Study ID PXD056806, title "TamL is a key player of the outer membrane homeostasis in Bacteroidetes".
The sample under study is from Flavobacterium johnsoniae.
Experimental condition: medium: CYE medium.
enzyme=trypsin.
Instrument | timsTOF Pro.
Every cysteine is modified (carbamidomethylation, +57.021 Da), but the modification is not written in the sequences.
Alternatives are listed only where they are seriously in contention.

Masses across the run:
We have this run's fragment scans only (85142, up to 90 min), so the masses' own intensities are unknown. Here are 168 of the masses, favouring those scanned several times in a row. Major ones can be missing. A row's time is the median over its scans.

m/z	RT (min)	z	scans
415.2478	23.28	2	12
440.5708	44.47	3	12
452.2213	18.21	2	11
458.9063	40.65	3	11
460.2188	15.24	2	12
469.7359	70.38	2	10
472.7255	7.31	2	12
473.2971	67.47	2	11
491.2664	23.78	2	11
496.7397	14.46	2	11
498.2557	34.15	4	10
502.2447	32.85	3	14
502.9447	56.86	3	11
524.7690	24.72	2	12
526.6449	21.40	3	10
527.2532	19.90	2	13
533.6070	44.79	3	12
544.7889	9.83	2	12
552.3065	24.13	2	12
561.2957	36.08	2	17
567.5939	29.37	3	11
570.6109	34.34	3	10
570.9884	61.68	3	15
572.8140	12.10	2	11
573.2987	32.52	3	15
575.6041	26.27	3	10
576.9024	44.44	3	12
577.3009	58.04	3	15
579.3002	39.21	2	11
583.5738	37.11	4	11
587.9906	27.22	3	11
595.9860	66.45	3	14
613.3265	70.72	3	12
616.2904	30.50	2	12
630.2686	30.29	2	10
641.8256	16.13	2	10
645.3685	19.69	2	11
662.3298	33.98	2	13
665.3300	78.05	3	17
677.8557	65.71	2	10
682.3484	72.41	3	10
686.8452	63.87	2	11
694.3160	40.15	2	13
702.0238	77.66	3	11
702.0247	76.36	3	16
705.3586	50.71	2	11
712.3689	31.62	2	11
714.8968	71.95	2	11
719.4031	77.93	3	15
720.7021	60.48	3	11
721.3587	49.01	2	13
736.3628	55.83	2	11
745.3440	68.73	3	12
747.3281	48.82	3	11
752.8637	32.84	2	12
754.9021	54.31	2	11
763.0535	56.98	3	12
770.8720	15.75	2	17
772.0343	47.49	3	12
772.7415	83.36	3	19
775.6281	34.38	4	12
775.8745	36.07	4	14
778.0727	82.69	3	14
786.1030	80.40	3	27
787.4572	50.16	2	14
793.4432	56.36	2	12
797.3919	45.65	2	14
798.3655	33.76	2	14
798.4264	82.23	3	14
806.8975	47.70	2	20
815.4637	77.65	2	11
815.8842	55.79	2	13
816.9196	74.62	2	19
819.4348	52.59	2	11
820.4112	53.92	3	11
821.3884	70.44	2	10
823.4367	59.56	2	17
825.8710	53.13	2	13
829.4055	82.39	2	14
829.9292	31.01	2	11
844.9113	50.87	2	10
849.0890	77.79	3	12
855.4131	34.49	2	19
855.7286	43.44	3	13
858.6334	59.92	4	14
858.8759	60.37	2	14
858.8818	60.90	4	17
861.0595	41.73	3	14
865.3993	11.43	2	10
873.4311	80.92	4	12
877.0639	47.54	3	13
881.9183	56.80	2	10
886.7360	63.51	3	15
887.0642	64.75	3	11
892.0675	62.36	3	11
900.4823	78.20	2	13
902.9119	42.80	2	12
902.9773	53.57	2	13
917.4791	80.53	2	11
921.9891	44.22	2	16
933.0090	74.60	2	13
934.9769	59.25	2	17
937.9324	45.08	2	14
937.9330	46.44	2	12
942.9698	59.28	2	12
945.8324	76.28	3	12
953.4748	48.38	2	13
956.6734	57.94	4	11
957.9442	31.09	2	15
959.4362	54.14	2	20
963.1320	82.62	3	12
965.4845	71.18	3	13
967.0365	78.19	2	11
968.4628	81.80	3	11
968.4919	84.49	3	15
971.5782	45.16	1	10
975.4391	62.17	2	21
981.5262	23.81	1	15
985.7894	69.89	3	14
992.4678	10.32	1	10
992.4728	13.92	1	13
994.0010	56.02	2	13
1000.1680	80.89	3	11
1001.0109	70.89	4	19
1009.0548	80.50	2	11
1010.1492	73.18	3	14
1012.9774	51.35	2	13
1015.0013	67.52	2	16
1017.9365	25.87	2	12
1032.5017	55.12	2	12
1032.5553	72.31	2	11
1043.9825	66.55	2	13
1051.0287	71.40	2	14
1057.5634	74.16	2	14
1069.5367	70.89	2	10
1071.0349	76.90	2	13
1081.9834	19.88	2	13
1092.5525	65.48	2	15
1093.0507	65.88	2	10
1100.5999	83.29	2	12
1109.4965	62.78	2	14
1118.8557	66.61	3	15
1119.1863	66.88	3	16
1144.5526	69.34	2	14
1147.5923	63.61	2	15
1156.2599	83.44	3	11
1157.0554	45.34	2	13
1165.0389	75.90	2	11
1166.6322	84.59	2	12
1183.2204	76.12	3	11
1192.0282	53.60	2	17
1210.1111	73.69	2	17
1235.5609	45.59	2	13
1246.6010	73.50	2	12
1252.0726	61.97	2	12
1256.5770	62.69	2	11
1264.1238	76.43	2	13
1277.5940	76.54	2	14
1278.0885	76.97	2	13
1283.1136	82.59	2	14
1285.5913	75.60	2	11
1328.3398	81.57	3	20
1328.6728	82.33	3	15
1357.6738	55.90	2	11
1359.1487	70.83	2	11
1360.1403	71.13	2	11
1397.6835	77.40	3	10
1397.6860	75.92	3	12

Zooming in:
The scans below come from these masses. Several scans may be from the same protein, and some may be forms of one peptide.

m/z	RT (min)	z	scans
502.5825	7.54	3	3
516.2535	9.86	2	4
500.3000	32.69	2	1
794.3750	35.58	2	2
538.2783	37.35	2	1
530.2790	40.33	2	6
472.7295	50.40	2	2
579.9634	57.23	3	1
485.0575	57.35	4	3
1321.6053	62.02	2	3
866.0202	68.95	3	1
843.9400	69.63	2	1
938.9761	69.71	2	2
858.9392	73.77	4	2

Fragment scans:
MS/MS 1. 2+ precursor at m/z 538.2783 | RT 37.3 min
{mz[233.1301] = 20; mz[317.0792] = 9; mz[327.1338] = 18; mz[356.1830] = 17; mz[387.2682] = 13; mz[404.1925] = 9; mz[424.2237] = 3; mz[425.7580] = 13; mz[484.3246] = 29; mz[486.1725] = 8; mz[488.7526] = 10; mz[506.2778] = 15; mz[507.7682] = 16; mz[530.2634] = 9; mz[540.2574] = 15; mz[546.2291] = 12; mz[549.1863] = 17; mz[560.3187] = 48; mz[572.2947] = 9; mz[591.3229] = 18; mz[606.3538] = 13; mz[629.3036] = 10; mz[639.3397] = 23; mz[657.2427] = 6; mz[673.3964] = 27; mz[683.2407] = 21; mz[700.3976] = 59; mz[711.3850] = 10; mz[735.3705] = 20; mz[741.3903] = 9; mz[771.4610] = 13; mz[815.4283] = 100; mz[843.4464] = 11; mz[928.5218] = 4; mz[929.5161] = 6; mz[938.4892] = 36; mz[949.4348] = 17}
Assignment: M[Oxidation]IDSEPLVR 99%
From: L-proline dehydrogenase (SAMN05444388_11539, A0A1M6TKJ6)
Fragment ions: a2 = 233.1301, y3 = 387.2682, y4 = 484.3246, precursor-CH4SO++ = 506.2778, y6 = 700.3976, y7 = 815.4283, y8 = 928.5218

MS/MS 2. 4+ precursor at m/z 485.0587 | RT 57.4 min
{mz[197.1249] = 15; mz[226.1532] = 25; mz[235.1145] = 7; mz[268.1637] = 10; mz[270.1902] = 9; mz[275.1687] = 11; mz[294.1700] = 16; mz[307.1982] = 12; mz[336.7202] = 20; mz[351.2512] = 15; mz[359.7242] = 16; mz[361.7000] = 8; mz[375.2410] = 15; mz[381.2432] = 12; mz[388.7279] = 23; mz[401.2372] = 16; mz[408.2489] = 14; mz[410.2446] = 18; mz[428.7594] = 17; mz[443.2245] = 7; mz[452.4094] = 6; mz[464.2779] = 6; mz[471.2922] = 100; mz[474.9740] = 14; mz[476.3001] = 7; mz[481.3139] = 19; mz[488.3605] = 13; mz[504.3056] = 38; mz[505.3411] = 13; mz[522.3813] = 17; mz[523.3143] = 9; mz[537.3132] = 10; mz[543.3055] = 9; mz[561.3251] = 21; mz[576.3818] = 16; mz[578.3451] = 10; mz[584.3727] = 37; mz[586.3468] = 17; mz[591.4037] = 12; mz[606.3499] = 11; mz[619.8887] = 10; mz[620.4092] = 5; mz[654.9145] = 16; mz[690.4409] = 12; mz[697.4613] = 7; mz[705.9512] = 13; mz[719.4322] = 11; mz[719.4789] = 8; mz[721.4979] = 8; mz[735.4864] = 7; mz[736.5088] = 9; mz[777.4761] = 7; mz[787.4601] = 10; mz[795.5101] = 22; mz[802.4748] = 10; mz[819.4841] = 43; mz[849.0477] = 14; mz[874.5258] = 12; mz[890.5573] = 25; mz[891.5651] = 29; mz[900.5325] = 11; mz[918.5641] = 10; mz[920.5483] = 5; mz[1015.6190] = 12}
Assignment: LRPHTLTVPKPLIPVAGK 99%
From: Nucleotidyl transferase (Fjoh_1064, A5FL23)
Fragment ions: int PVA = 268.1637, b2 = 270.1902, y3 = 275.1687, b5-H2O++ = 294.1700, b6++ = 359.7242, b7-H2O++ = 401.2372, b7++ = 410.2446, y5 = 471.2922, b4 = 504.3056, y6 = 584.3727, y7 = 697.4613, y8-NH3 = 777.4761, b7 = 819.4841, a8 = 890.5573, b8-H2O = 900.5325, b8 = 918.5641, b9 = 1015.6190

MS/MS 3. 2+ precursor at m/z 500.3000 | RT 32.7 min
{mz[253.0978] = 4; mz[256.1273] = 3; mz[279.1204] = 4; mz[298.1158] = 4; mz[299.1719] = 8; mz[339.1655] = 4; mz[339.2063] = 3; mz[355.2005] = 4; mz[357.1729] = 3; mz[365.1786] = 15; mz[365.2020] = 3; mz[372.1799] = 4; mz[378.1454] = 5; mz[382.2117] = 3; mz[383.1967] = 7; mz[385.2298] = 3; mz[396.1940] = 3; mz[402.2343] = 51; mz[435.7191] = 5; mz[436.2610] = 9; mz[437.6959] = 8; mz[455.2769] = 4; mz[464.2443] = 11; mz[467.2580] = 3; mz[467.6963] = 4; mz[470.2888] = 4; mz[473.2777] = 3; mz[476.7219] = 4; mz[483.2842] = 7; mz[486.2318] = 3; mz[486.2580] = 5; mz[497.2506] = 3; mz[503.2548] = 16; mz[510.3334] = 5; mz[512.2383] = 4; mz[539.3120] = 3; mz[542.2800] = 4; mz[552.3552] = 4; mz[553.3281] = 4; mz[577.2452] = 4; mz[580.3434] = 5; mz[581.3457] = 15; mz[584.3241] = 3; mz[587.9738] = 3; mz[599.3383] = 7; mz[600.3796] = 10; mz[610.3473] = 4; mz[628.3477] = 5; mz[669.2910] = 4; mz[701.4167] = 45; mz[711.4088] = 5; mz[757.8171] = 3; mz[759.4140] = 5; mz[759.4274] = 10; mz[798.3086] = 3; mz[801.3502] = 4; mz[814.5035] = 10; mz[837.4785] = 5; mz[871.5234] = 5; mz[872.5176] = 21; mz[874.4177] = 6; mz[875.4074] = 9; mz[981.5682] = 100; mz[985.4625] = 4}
Assignment: QGITVVPSAK 90%
From: Formate-dependent phosphoribosylglycinamide formyltransferase (purT, A5FJ49)
Fragment ions: int PSA = 256.1273, b3 = 299.1719, b4-H2O = 382.2117, b4-NH3 = 383.1967, y4 = 402.2343, y9++ = 436.2610, y5-H2O = 483.2842, b6-H2O = 580.3434, y6 = 600.3796, y7 = 701.4167, y8 = 814.5035, y9 = 871.5234

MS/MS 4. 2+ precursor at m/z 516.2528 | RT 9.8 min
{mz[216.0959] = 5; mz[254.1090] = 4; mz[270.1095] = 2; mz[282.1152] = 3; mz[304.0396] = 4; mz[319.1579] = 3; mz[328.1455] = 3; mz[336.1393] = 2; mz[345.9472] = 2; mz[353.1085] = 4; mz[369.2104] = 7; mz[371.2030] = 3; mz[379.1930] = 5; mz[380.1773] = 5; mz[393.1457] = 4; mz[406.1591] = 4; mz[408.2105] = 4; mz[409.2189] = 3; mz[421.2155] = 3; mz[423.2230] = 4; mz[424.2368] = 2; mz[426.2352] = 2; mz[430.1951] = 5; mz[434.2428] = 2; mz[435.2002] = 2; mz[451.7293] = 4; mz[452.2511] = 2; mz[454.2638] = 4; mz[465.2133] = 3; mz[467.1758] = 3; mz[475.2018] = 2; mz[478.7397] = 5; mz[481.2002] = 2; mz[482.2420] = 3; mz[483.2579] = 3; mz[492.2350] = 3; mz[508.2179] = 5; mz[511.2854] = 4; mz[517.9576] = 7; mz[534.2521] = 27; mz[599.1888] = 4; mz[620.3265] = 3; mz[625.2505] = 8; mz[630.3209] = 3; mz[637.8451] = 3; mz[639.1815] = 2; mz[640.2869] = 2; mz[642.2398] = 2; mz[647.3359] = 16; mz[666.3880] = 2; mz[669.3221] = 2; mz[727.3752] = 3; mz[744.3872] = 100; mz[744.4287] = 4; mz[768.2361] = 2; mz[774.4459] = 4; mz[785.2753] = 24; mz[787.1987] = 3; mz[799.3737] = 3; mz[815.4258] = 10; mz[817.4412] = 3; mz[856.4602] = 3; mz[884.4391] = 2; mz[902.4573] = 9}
Assignment: ESAPISQGDK 99%
From: tRNA uridine 5-carboxymethylaminomethyl modification enzyme MnmG (mnmG, A5FL86)
Fragment ions: int SQ = 216.0959, b3-H2O = 270.1095, y3 = 319.1579, int SAPI = 369.2104, int PISQ = 426.2352, y4-NH3 = 430.1951, y9++ = 451.7293, int PISQG = 483.2579, y5 = 534.2521, y6 = 647.3359, y7 = 744.3872, y8 = 815.4258, y9-H2O = 884.4391, y9 = 902.4573

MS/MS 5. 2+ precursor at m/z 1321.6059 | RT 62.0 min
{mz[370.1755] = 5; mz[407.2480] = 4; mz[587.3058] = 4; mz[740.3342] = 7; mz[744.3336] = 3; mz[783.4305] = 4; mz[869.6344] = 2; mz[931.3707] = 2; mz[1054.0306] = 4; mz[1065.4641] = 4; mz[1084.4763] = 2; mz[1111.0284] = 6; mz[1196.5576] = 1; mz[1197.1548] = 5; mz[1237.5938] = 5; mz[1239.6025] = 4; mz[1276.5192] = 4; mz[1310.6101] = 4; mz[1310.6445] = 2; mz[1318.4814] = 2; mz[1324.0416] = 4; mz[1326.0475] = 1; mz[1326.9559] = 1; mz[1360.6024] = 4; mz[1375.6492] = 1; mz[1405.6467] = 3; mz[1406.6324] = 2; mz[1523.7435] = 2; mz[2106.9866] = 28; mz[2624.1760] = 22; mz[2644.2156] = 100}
Assignment: unknown

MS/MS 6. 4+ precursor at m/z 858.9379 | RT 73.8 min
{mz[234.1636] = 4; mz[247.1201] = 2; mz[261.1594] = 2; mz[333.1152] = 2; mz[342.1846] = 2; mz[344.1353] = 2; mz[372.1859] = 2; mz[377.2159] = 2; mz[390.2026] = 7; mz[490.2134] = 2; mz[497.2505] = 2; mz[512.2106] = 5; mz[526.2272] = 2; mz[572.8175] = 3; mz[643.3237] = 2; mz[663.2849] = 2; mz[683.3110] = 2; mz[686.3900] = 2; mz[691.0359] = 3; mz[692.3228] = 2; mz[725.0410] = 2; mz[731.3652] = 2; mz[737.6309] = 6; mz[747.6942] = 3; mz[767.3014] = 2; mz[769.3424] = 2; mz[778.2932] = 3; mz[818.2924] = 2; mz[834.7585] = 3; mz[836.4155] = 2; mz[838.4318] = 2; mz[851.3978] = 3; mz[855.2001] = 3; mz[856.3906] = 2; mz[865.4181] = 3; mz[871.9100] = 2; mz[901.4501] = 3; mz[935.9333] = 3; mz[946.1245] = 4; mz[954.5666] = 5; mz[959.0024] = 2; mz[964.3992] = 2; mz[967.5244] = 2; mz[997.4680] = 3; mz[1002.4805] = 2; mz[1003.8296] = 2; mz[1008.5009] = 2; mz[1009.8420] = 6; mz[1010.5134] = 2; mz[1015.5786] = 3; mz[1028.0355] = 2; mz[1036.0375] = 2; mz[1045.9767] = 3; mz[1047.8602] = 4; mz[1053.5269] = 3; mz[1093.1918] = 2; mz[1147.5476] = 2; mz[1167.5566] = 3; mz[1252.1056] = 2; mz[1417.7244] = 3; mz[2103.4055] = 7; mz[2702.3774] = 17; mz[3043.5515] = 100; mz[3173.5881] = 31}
Assignment: FLEPIMSNSETIHQFGNNAYGKPATGLNILR 60%
From: Peptidase M1 membrane alanine aminopeptidase domain-containing protein (SAMN05444388_101130, A0A1M5FVS1), if the peptide is right
Fragment ions: b2 = 261.1594, int PIM = 342.1846, b3-H2O = 372.1859, b3 = 390.2026, y19+++ = 691.0359, b6 = 731.3652, y25+++ = 901.4501, y9 = 954.5666, y18-NH3++ = 959.0024, y18++ = 967.5244, y19++ = 1036.0375, b20++ = 1147.5476, y25 = 2702.3774, y28 = 3043.5515

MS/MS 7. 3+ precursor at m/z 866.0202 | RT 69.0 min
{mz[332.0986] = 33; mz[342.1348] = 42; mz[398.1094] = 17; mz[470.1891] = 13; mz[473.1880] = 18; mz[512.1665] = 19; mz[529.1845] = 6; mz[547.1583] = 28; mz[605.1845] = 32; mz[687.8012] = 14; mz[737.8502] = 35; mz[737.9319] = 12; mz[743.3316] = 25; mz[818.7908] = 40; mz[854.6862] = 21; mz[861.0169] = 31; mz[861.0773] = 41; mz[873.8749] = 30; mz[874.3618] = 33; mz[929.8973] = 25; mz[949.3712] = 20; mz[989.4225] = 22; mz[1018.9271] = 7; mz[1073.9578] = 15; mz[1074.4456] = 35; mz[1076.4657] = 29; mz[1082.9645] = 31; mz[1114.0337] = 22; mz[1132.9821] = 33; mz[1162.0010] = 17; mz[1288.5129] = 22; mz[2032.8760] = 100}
Assignment: CNGTMGTQGSVEFMFDHTCNFR 60%
From: Probable transcriptional regulatory protein Fjoh_2560 (Fjoh_2560, A5FGS7), if the peptide is right
Fragment ions: b3 = 332.0986, b5-NH3 = 547.1583, y10++ = 687.8012, y14++ = 873.8749, y18-NH3++ = 1073.9578, y19++ = 1132.9821, y17 = 2032.8760

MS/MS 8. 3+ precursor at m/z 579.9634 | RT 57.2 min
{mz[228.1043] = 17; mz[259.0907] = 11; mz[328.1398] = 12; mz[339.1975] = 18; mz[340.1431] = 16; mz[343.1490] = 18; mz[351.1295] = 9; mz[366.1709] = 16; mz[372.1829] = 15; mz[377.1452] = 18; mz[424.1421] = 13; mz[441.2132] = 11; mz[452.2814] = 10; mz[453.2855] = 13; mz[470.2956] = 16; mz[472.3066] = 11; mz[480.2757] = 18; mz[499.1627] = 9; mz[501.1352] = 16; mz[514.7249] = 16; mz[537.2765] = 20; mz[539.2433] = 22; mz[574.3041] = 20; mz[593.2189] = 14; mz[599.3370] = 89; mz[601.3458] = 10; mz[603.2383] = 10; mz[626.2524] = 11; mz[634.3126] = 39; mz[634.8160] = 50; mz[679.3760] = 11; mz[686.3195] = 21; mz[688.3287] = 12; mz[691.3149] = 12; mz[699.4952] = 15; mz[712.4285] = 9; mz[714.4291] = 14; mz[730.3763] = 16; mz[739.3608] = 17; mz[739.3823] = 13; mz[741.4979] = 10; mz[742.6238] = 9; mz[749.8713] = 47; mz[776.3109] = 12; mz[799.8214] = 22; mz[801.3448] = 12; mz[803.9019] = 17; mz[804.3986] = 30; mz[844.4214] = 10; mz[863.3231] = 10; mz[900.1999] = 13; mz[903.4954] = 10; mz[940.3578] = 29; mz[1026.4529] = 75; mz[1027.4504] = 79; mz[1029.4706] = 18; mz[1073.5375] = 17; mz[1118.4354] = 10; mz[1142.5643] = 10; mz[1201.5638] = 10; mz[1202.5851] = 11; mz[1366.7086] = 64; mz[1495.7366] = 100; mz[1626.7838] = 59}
Assignment: LEEVKIPENFDYNK 99%
From: tRNA uridine 5-carboxymethylaminomethyl modification enzyme MnmG (mnmG, A5FL86)
Fragment ions: b3 = 372.1829, int NFD = 377.1452, int EVKI = 470.2956, y4 = 539.2433, b5 = 599.3370, int PENFD = 603.2383, y10++ = 634.3126, y10++ isotope = 634.8160, y5 = 686.3195, b6 = 712.4285, b12++ = 739.3608, y13-H2O++ = 803.9019, y13-NH3++ = 804.3986, y8 = 1026.4529, y8 isotope = 1027.4504, y11 = 1366.7086, y12 = 1495.7366

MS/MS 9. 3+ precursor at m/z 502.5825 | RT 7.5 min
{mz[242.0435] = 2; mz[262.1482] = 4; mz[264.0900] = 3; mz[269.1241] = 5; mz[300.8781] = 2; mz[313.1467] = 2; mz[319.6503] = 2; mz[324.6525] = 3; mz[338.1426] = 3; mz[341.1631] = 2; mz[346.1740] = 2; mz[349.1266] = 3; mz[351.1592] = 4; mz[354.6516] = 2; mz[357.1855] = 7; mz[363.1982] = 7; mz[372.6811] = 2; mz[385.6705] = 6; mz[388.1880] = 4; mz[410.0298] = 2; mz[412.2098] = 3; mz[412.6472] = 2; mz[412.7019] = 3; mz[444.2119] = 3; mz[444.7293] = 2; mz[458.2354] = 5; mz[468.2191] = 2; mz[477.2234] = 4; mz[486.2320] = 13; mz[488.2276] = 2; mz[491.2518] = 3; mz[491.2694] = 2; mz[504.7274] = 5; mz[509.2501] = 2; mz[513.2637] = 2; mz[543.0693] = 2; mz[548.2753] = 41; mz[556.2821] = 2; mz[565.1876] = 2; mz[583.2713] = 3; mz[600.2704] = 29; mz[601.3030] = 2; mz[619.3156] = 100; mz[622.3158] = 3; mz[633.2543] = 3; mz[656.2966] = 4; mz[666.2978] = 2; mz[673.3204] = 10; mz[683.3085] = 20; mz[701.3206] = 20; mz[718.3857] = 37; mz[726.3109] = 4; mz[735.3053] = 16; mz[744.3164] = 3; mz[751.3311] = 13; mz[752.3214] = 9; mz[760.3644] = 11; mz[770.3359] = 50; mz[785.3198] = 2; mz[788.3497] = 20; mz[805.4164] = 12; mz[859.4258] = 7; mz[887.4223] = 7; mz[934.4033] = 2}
Assignment: RAEENTSVAGQTSR 99%
From: L-proline dehydrogenase (SAMN05444388_11539, A0A1M6TKJ6)
Fragment ions: y2 = 262.1482, y3-NH3 = 346.1740, b6++ = 351.1592, b3 = 357.1855, y3 = 363.1982, b7-H2O++ = 385.6705, b8++ = 444.2119, y9-H2O++ = 444.7293, a4 = 458.2354, b4-H2O = 468.2191, b4 = 486.2320, y4 = 491.2518, y5 = 548.2753, b5 = 600.2704, y6-H2O = 601.3030, y6 = 619.3156, a6 = 673.3204, b6-H2O = 683.3085, b6 = 701.3206, y7 = 718.3857, b7-H2O = 770.3359, b7 = 788.3497, y8 = 805.4164, a8 = 859.4258, b8 = 887.4223

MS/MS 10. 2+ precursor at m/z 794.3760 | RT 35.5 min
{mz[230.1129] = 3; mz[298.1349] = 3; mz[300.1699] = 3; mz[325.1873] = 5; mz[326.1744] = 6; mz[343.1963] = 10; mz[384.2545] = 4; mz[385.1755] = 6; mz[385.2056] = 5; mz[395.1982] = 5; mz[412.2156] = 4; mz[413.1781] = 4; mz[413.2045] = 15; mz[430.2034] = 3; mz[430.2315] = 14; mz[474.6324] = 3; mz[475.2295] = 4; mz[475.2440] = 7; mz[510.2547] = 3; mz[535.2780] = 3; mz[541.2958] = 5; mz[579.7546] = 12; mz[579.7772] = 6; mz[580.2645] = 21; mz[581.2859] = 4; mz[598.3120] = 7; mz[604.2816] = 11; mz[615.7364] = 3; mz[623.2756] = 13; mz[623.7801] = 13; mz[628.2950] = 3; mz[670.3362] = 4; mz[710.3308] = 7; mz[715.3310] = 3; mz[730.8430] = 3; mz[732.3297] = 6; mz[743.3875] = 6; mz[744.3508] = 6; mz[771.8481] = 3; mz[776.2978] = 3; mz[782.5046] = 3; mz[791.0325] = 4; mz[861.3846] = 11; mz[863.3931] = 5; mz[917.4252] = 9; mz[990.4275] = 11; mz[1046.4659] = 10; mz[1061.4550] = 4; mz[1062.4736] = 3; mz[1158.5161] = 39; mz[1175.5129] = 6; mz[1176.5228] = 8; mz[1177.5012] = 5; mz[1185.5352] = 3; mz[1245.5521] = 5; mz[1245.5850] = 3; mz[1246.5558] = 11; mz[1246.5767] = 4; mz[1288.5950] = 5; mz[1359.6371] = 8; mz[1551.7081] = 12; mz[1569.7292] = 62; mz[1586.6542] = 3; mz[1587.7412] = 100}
Assignment: QTLSPAEQEEWNR 99%
From: L-proline dehydrogenase (SAMN05444388_11539, A0A1M6TKJ6)
Fragment ions: b2 = 230.1129, b3-H2O = 325.1873, b3-NH3 = 326.1744, b3 = 343.1963, b4-H2O = 412.2156, b4-NH3 = 413.2045, b4 = 430.2315, y3 = 475.2440, b5-NH3 = 510.2547, y9++ = 579.7546, b6-NH3 = 581.2859, b6 = 598.3120, y4 = 604.2816, y10++ = 623.2756, y10++ isotope = 623.7801, b7-NH3 = 710.3308, y6 = 861.3846, y7 = 990.4275, y8 = 1061.4550, y9 = 1158.5161, y10 = 1245.5521, precursor = 1587.7412
Probable second peptide in the scan: VQALEEANNDLENK, charge 2, m/z 793.89; its peaks: b5 = 541.2958, b6 = 670.3362, y8 = 917.4252, y9 = 1046.4659, y10 = 1175.5129, y11 = 1288.5950, y12 = 1359.6371

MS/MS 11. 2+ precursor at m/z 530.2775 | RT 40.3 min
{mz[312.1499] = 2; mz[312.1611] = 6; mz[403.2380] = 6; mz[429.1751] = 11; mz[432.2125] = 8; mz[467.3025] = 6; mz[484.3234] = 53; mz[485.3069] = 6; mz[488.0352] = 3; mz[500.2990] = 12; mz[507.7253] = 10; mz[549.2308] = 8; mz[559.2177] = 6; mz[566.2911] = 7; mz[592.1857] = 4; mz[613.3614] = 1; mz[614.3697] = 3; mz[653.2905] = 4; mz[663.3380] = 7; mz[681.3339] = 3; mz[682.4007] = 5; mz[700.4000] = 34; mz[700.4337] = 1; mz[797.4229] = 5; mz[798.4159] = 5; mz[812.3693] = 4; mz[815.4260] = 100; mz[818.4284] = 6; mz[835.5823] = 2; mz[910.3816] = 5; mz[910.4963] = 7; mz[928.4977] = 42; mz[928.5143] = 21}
Relative to scan 1, the neutral mass is about 16.00 Da lighter. Recurring here: scan 1's y4, y6, y7 and y8.
Assignment: MIDSEPLVR 99%
From: L-proline dehydrogenase (SAMN05444388_11539, A0A1M6TKJ6)
Fragment ions: b4-H2O = 429.1751, y4-NH3 = 467.3025, y4 = 484.3234, y5 = 613.3614, y6 = 700.4000, y7-H2O = 797.4229, y7 = 815.4260, y8-H2O = 910.4963, y8 = 928.5143

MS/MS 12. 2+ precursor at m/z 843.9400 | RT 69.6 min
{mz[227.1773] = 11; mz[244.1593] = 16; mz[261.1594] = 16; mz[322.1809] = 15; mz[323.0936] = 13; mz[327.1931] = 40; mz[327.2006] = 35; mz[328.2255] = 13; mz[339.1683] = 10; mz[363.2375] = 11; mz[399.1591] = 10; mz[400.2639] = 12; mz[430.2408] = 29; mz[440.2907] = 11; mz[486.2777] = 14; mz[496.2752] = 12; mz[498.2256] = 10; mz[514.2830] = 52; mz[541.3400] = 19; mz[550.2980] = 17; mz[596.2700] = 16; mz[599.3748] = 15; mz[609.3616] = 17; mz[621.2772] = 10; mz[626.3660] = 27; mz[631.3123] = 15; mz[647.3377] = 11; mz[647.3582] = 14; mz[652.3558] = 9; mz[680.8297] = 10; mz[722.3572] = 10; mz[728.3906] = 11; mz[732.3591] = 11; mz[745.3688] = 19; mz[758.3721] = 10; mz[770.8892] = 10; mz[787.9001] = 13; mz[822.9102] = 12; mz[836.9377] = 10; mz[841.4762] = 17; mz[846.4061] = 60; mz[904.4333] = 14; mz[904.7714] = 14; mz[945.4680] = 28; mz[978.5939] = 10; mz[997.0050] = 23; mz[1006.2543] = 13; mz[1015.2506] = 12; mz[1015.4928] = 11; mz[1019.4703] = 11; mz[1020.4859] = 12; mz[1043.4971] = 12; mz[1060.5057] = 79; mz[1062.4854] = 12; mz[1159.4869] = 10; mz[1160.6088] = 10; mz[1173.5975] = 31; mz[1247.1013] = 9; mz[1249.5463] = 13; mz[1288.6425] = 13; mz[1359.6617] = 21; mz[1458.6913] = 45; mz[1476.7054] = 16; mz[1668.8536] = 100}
Assignment: LLTADIDVTNNSWPK 99%
From: Peptidase M1 membrane alanine aminopeptidase domain-containing protein (SAMN05444388_101130, A0A1M5FVS1)
Fragment ions: b2 = 227.1773, b3 = 328.2255, y3 = 430.2408, b5-H2O = 496.2752, b5 = 514.2830, b6-H2O = 609.3616, y5 = 631.3123, y13-NH3++ = 722.3572, y6 = 745.3688, b8 = 841.4762, y7 = 846.4061, y8 = 945.4680, y9-NH3 = 1043.4971, y9 = 1060.5057, y10 = 1173.5975, y11 = 1288.6425, y12 = 1359.6617
Probable second peptide in the scan: VINLTEENEPDIFR, charge 2, m/z 844.93; its peaks: b4 = 440.2907, b5 = 541.3400, y4 = 550.2980, y5 = 647.3582, y12 = 1476.7054

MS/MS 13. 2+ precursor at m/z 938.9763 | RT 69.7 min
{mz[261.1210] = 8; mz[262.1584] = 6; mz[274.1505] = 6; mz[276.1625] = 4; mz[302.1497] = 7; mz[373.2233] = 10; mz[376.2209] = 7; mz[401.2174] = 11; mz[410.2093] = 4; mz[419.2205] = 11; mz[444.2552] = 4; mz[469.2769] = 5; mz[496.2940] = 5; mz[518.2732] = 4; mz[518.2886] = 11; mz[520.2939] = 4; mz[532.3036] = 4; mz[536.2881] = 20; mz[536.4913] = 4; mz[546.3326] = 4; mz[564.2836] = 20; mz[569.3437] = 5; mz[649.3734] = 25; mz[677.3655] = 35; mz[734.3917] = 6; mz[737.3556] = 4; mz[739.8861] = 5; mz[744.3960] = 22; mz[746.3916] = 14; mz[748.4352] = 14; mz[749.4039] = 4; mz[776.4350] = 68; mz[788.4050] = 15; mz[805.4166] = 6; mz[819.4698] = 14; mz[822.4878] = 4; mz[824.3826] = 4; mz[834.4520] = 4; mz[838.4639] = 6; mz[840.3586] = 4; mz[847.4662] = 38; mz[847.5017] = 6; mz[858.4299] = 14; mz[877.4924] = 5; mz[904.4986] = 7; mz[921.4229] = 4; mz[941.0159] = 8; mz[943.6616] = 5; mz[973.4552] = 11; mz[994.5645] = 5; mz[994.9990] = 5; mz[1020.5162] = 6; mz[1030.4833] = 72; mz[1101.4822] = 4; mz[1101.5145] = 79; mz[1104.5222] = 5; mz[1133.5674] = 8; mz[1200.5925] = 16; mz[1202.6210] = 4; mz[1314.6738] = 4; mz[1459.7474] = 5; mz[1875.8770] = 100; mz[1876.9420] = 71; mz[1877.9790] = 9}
Assignment: GPFVYLVAGDNPEVNASK 99%
From: Peptidase M1 membrane alanine aminopeptidase domain-containing protein (SAMN05444388_101130, A0A1M5FVS1)
Fragment ions: a3 = 274.1505, b3 = 302.1497, a4 = 373.2233, int VYL = 376.2209, b4 = 401.2174, int FVY = 410.2093, y4 = 419.2205, y5 = 518.2886, a5 = 536.2881, b5 = 564.2836, a6 = 649.3734, b6 = 677.3655, y7 = 744.3960, a7 = 748.4352, b7 = 776.4350, y15++ = 788.4050, b8 = 847.4662, y8 = 858.4299, b9 = 904.4986, y9 = 973.4552, y10 = 1030.4833, y11 = 1101.5145, b11 = 1133.5674, y12 = 1200.5925, precursor = 1876.9420

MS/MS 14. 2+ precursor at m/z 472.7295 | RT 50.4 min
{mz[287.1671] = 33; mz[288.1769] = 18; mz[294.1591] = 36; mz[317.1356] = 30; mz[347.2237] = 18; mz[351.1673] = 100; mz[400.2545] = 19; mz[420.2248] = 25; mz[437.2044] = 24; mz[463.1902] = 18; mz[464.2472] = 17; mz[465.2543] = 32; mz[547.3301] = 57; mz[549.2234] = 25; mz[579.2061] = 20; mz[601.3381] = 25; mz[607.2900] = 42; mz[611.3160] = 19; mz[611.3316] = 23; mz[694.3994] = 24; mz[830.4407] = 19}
Assignment: EGFFIGM[Oxidation]K 90%
From: L-proline dehydrogenase (SAMN05444388_11539, A0A1M6TKJ6)
Fragment ions: y3 = 351.1673, y4-CH4SO = 400.2545, b4-H2O = 463.1902, y4 = 464.2472, y5 = 611.3160

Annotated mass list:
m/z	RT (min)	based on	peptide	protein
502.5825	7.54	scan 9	RAEENTSVAGQTSR	L-proline dehydrogenase (A0A1M6TKJ6)
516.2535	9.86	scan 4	ESAPISQGDK	mnmG
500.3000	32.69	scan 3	QGITVVPSAK	purT
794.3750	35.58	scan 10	QTLSPAEQEEWNR	L-proline dehydrogenase (A0A1M6TKJ6)
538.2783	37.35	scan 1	M[Oxidation]IDSEPLVR	L-proline dehydrogenase (A0A1M6TKJ6)
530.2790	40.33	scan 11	MIDSEPLVR	L-proline dehydrogenase (A0A1M6TKJ6)
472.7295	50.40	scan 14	EGFFIGM[Oxidation]K	L-proline dehydrogenase (A0A1M6TKJ6)
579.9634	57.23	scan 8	LEEVKIPENFDYNK	mnmG
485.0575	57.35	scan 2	LRPHTLTVPKPLIPVAGK	Nucleotidyl transferase (A5FL23)
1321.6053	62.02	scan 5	no label	-
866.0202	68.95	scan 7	CNGTMGTQGSVEFMFDHTCNFR (uncertain)	Fjoh_2560, if the peptide is right
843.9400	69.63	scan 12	LLTADIDVTNNSWPK	Peptidase M1 membrane alanine aminopeptidase domain-containing protein (A0A1M5FVS1)
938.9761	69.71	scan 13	GPFVYLVAGDNPEVNASK	Peptidase M1 membrane alanine aminopeptidase domain-containing protein (A0A1M5FVS1)
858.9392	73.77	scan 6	FLEPIMSNSETIHQFGNNAYGKPATGLNILR (uncertain)	Peptidase M1 membrane alanine aminopeptidase domain-containing protein (A0A1M5FVS1), if the peptide is right

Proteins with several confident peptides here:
- Scans 1, 9, 10, 11 and 14: 4 peptides of L-proline dehydrogenase (SAMN05444388_11539, A0A1M6TKJ6). These scans cover residues 29-37, 146-158, 233-240 and 361-374 of its 389 residues.
- Scans 4 and 8: 2 peptides of tRNA uridine 5-carboxymethylaminomethyl modification enzyme MnmG (mnmG, A5FL86). These scans cover residues 497-506 and 567-580 of its 623 residues.
- Scans 12 and 13: 2 peptides of Peptidase M1 membrane alanine aminopeptidase domain-containing protein (SAMN05444388_101130, A0A1M5FVS1). These scans cover residues 610-627 and 723-737 of its 745 residues. Scan 6 may belong here too.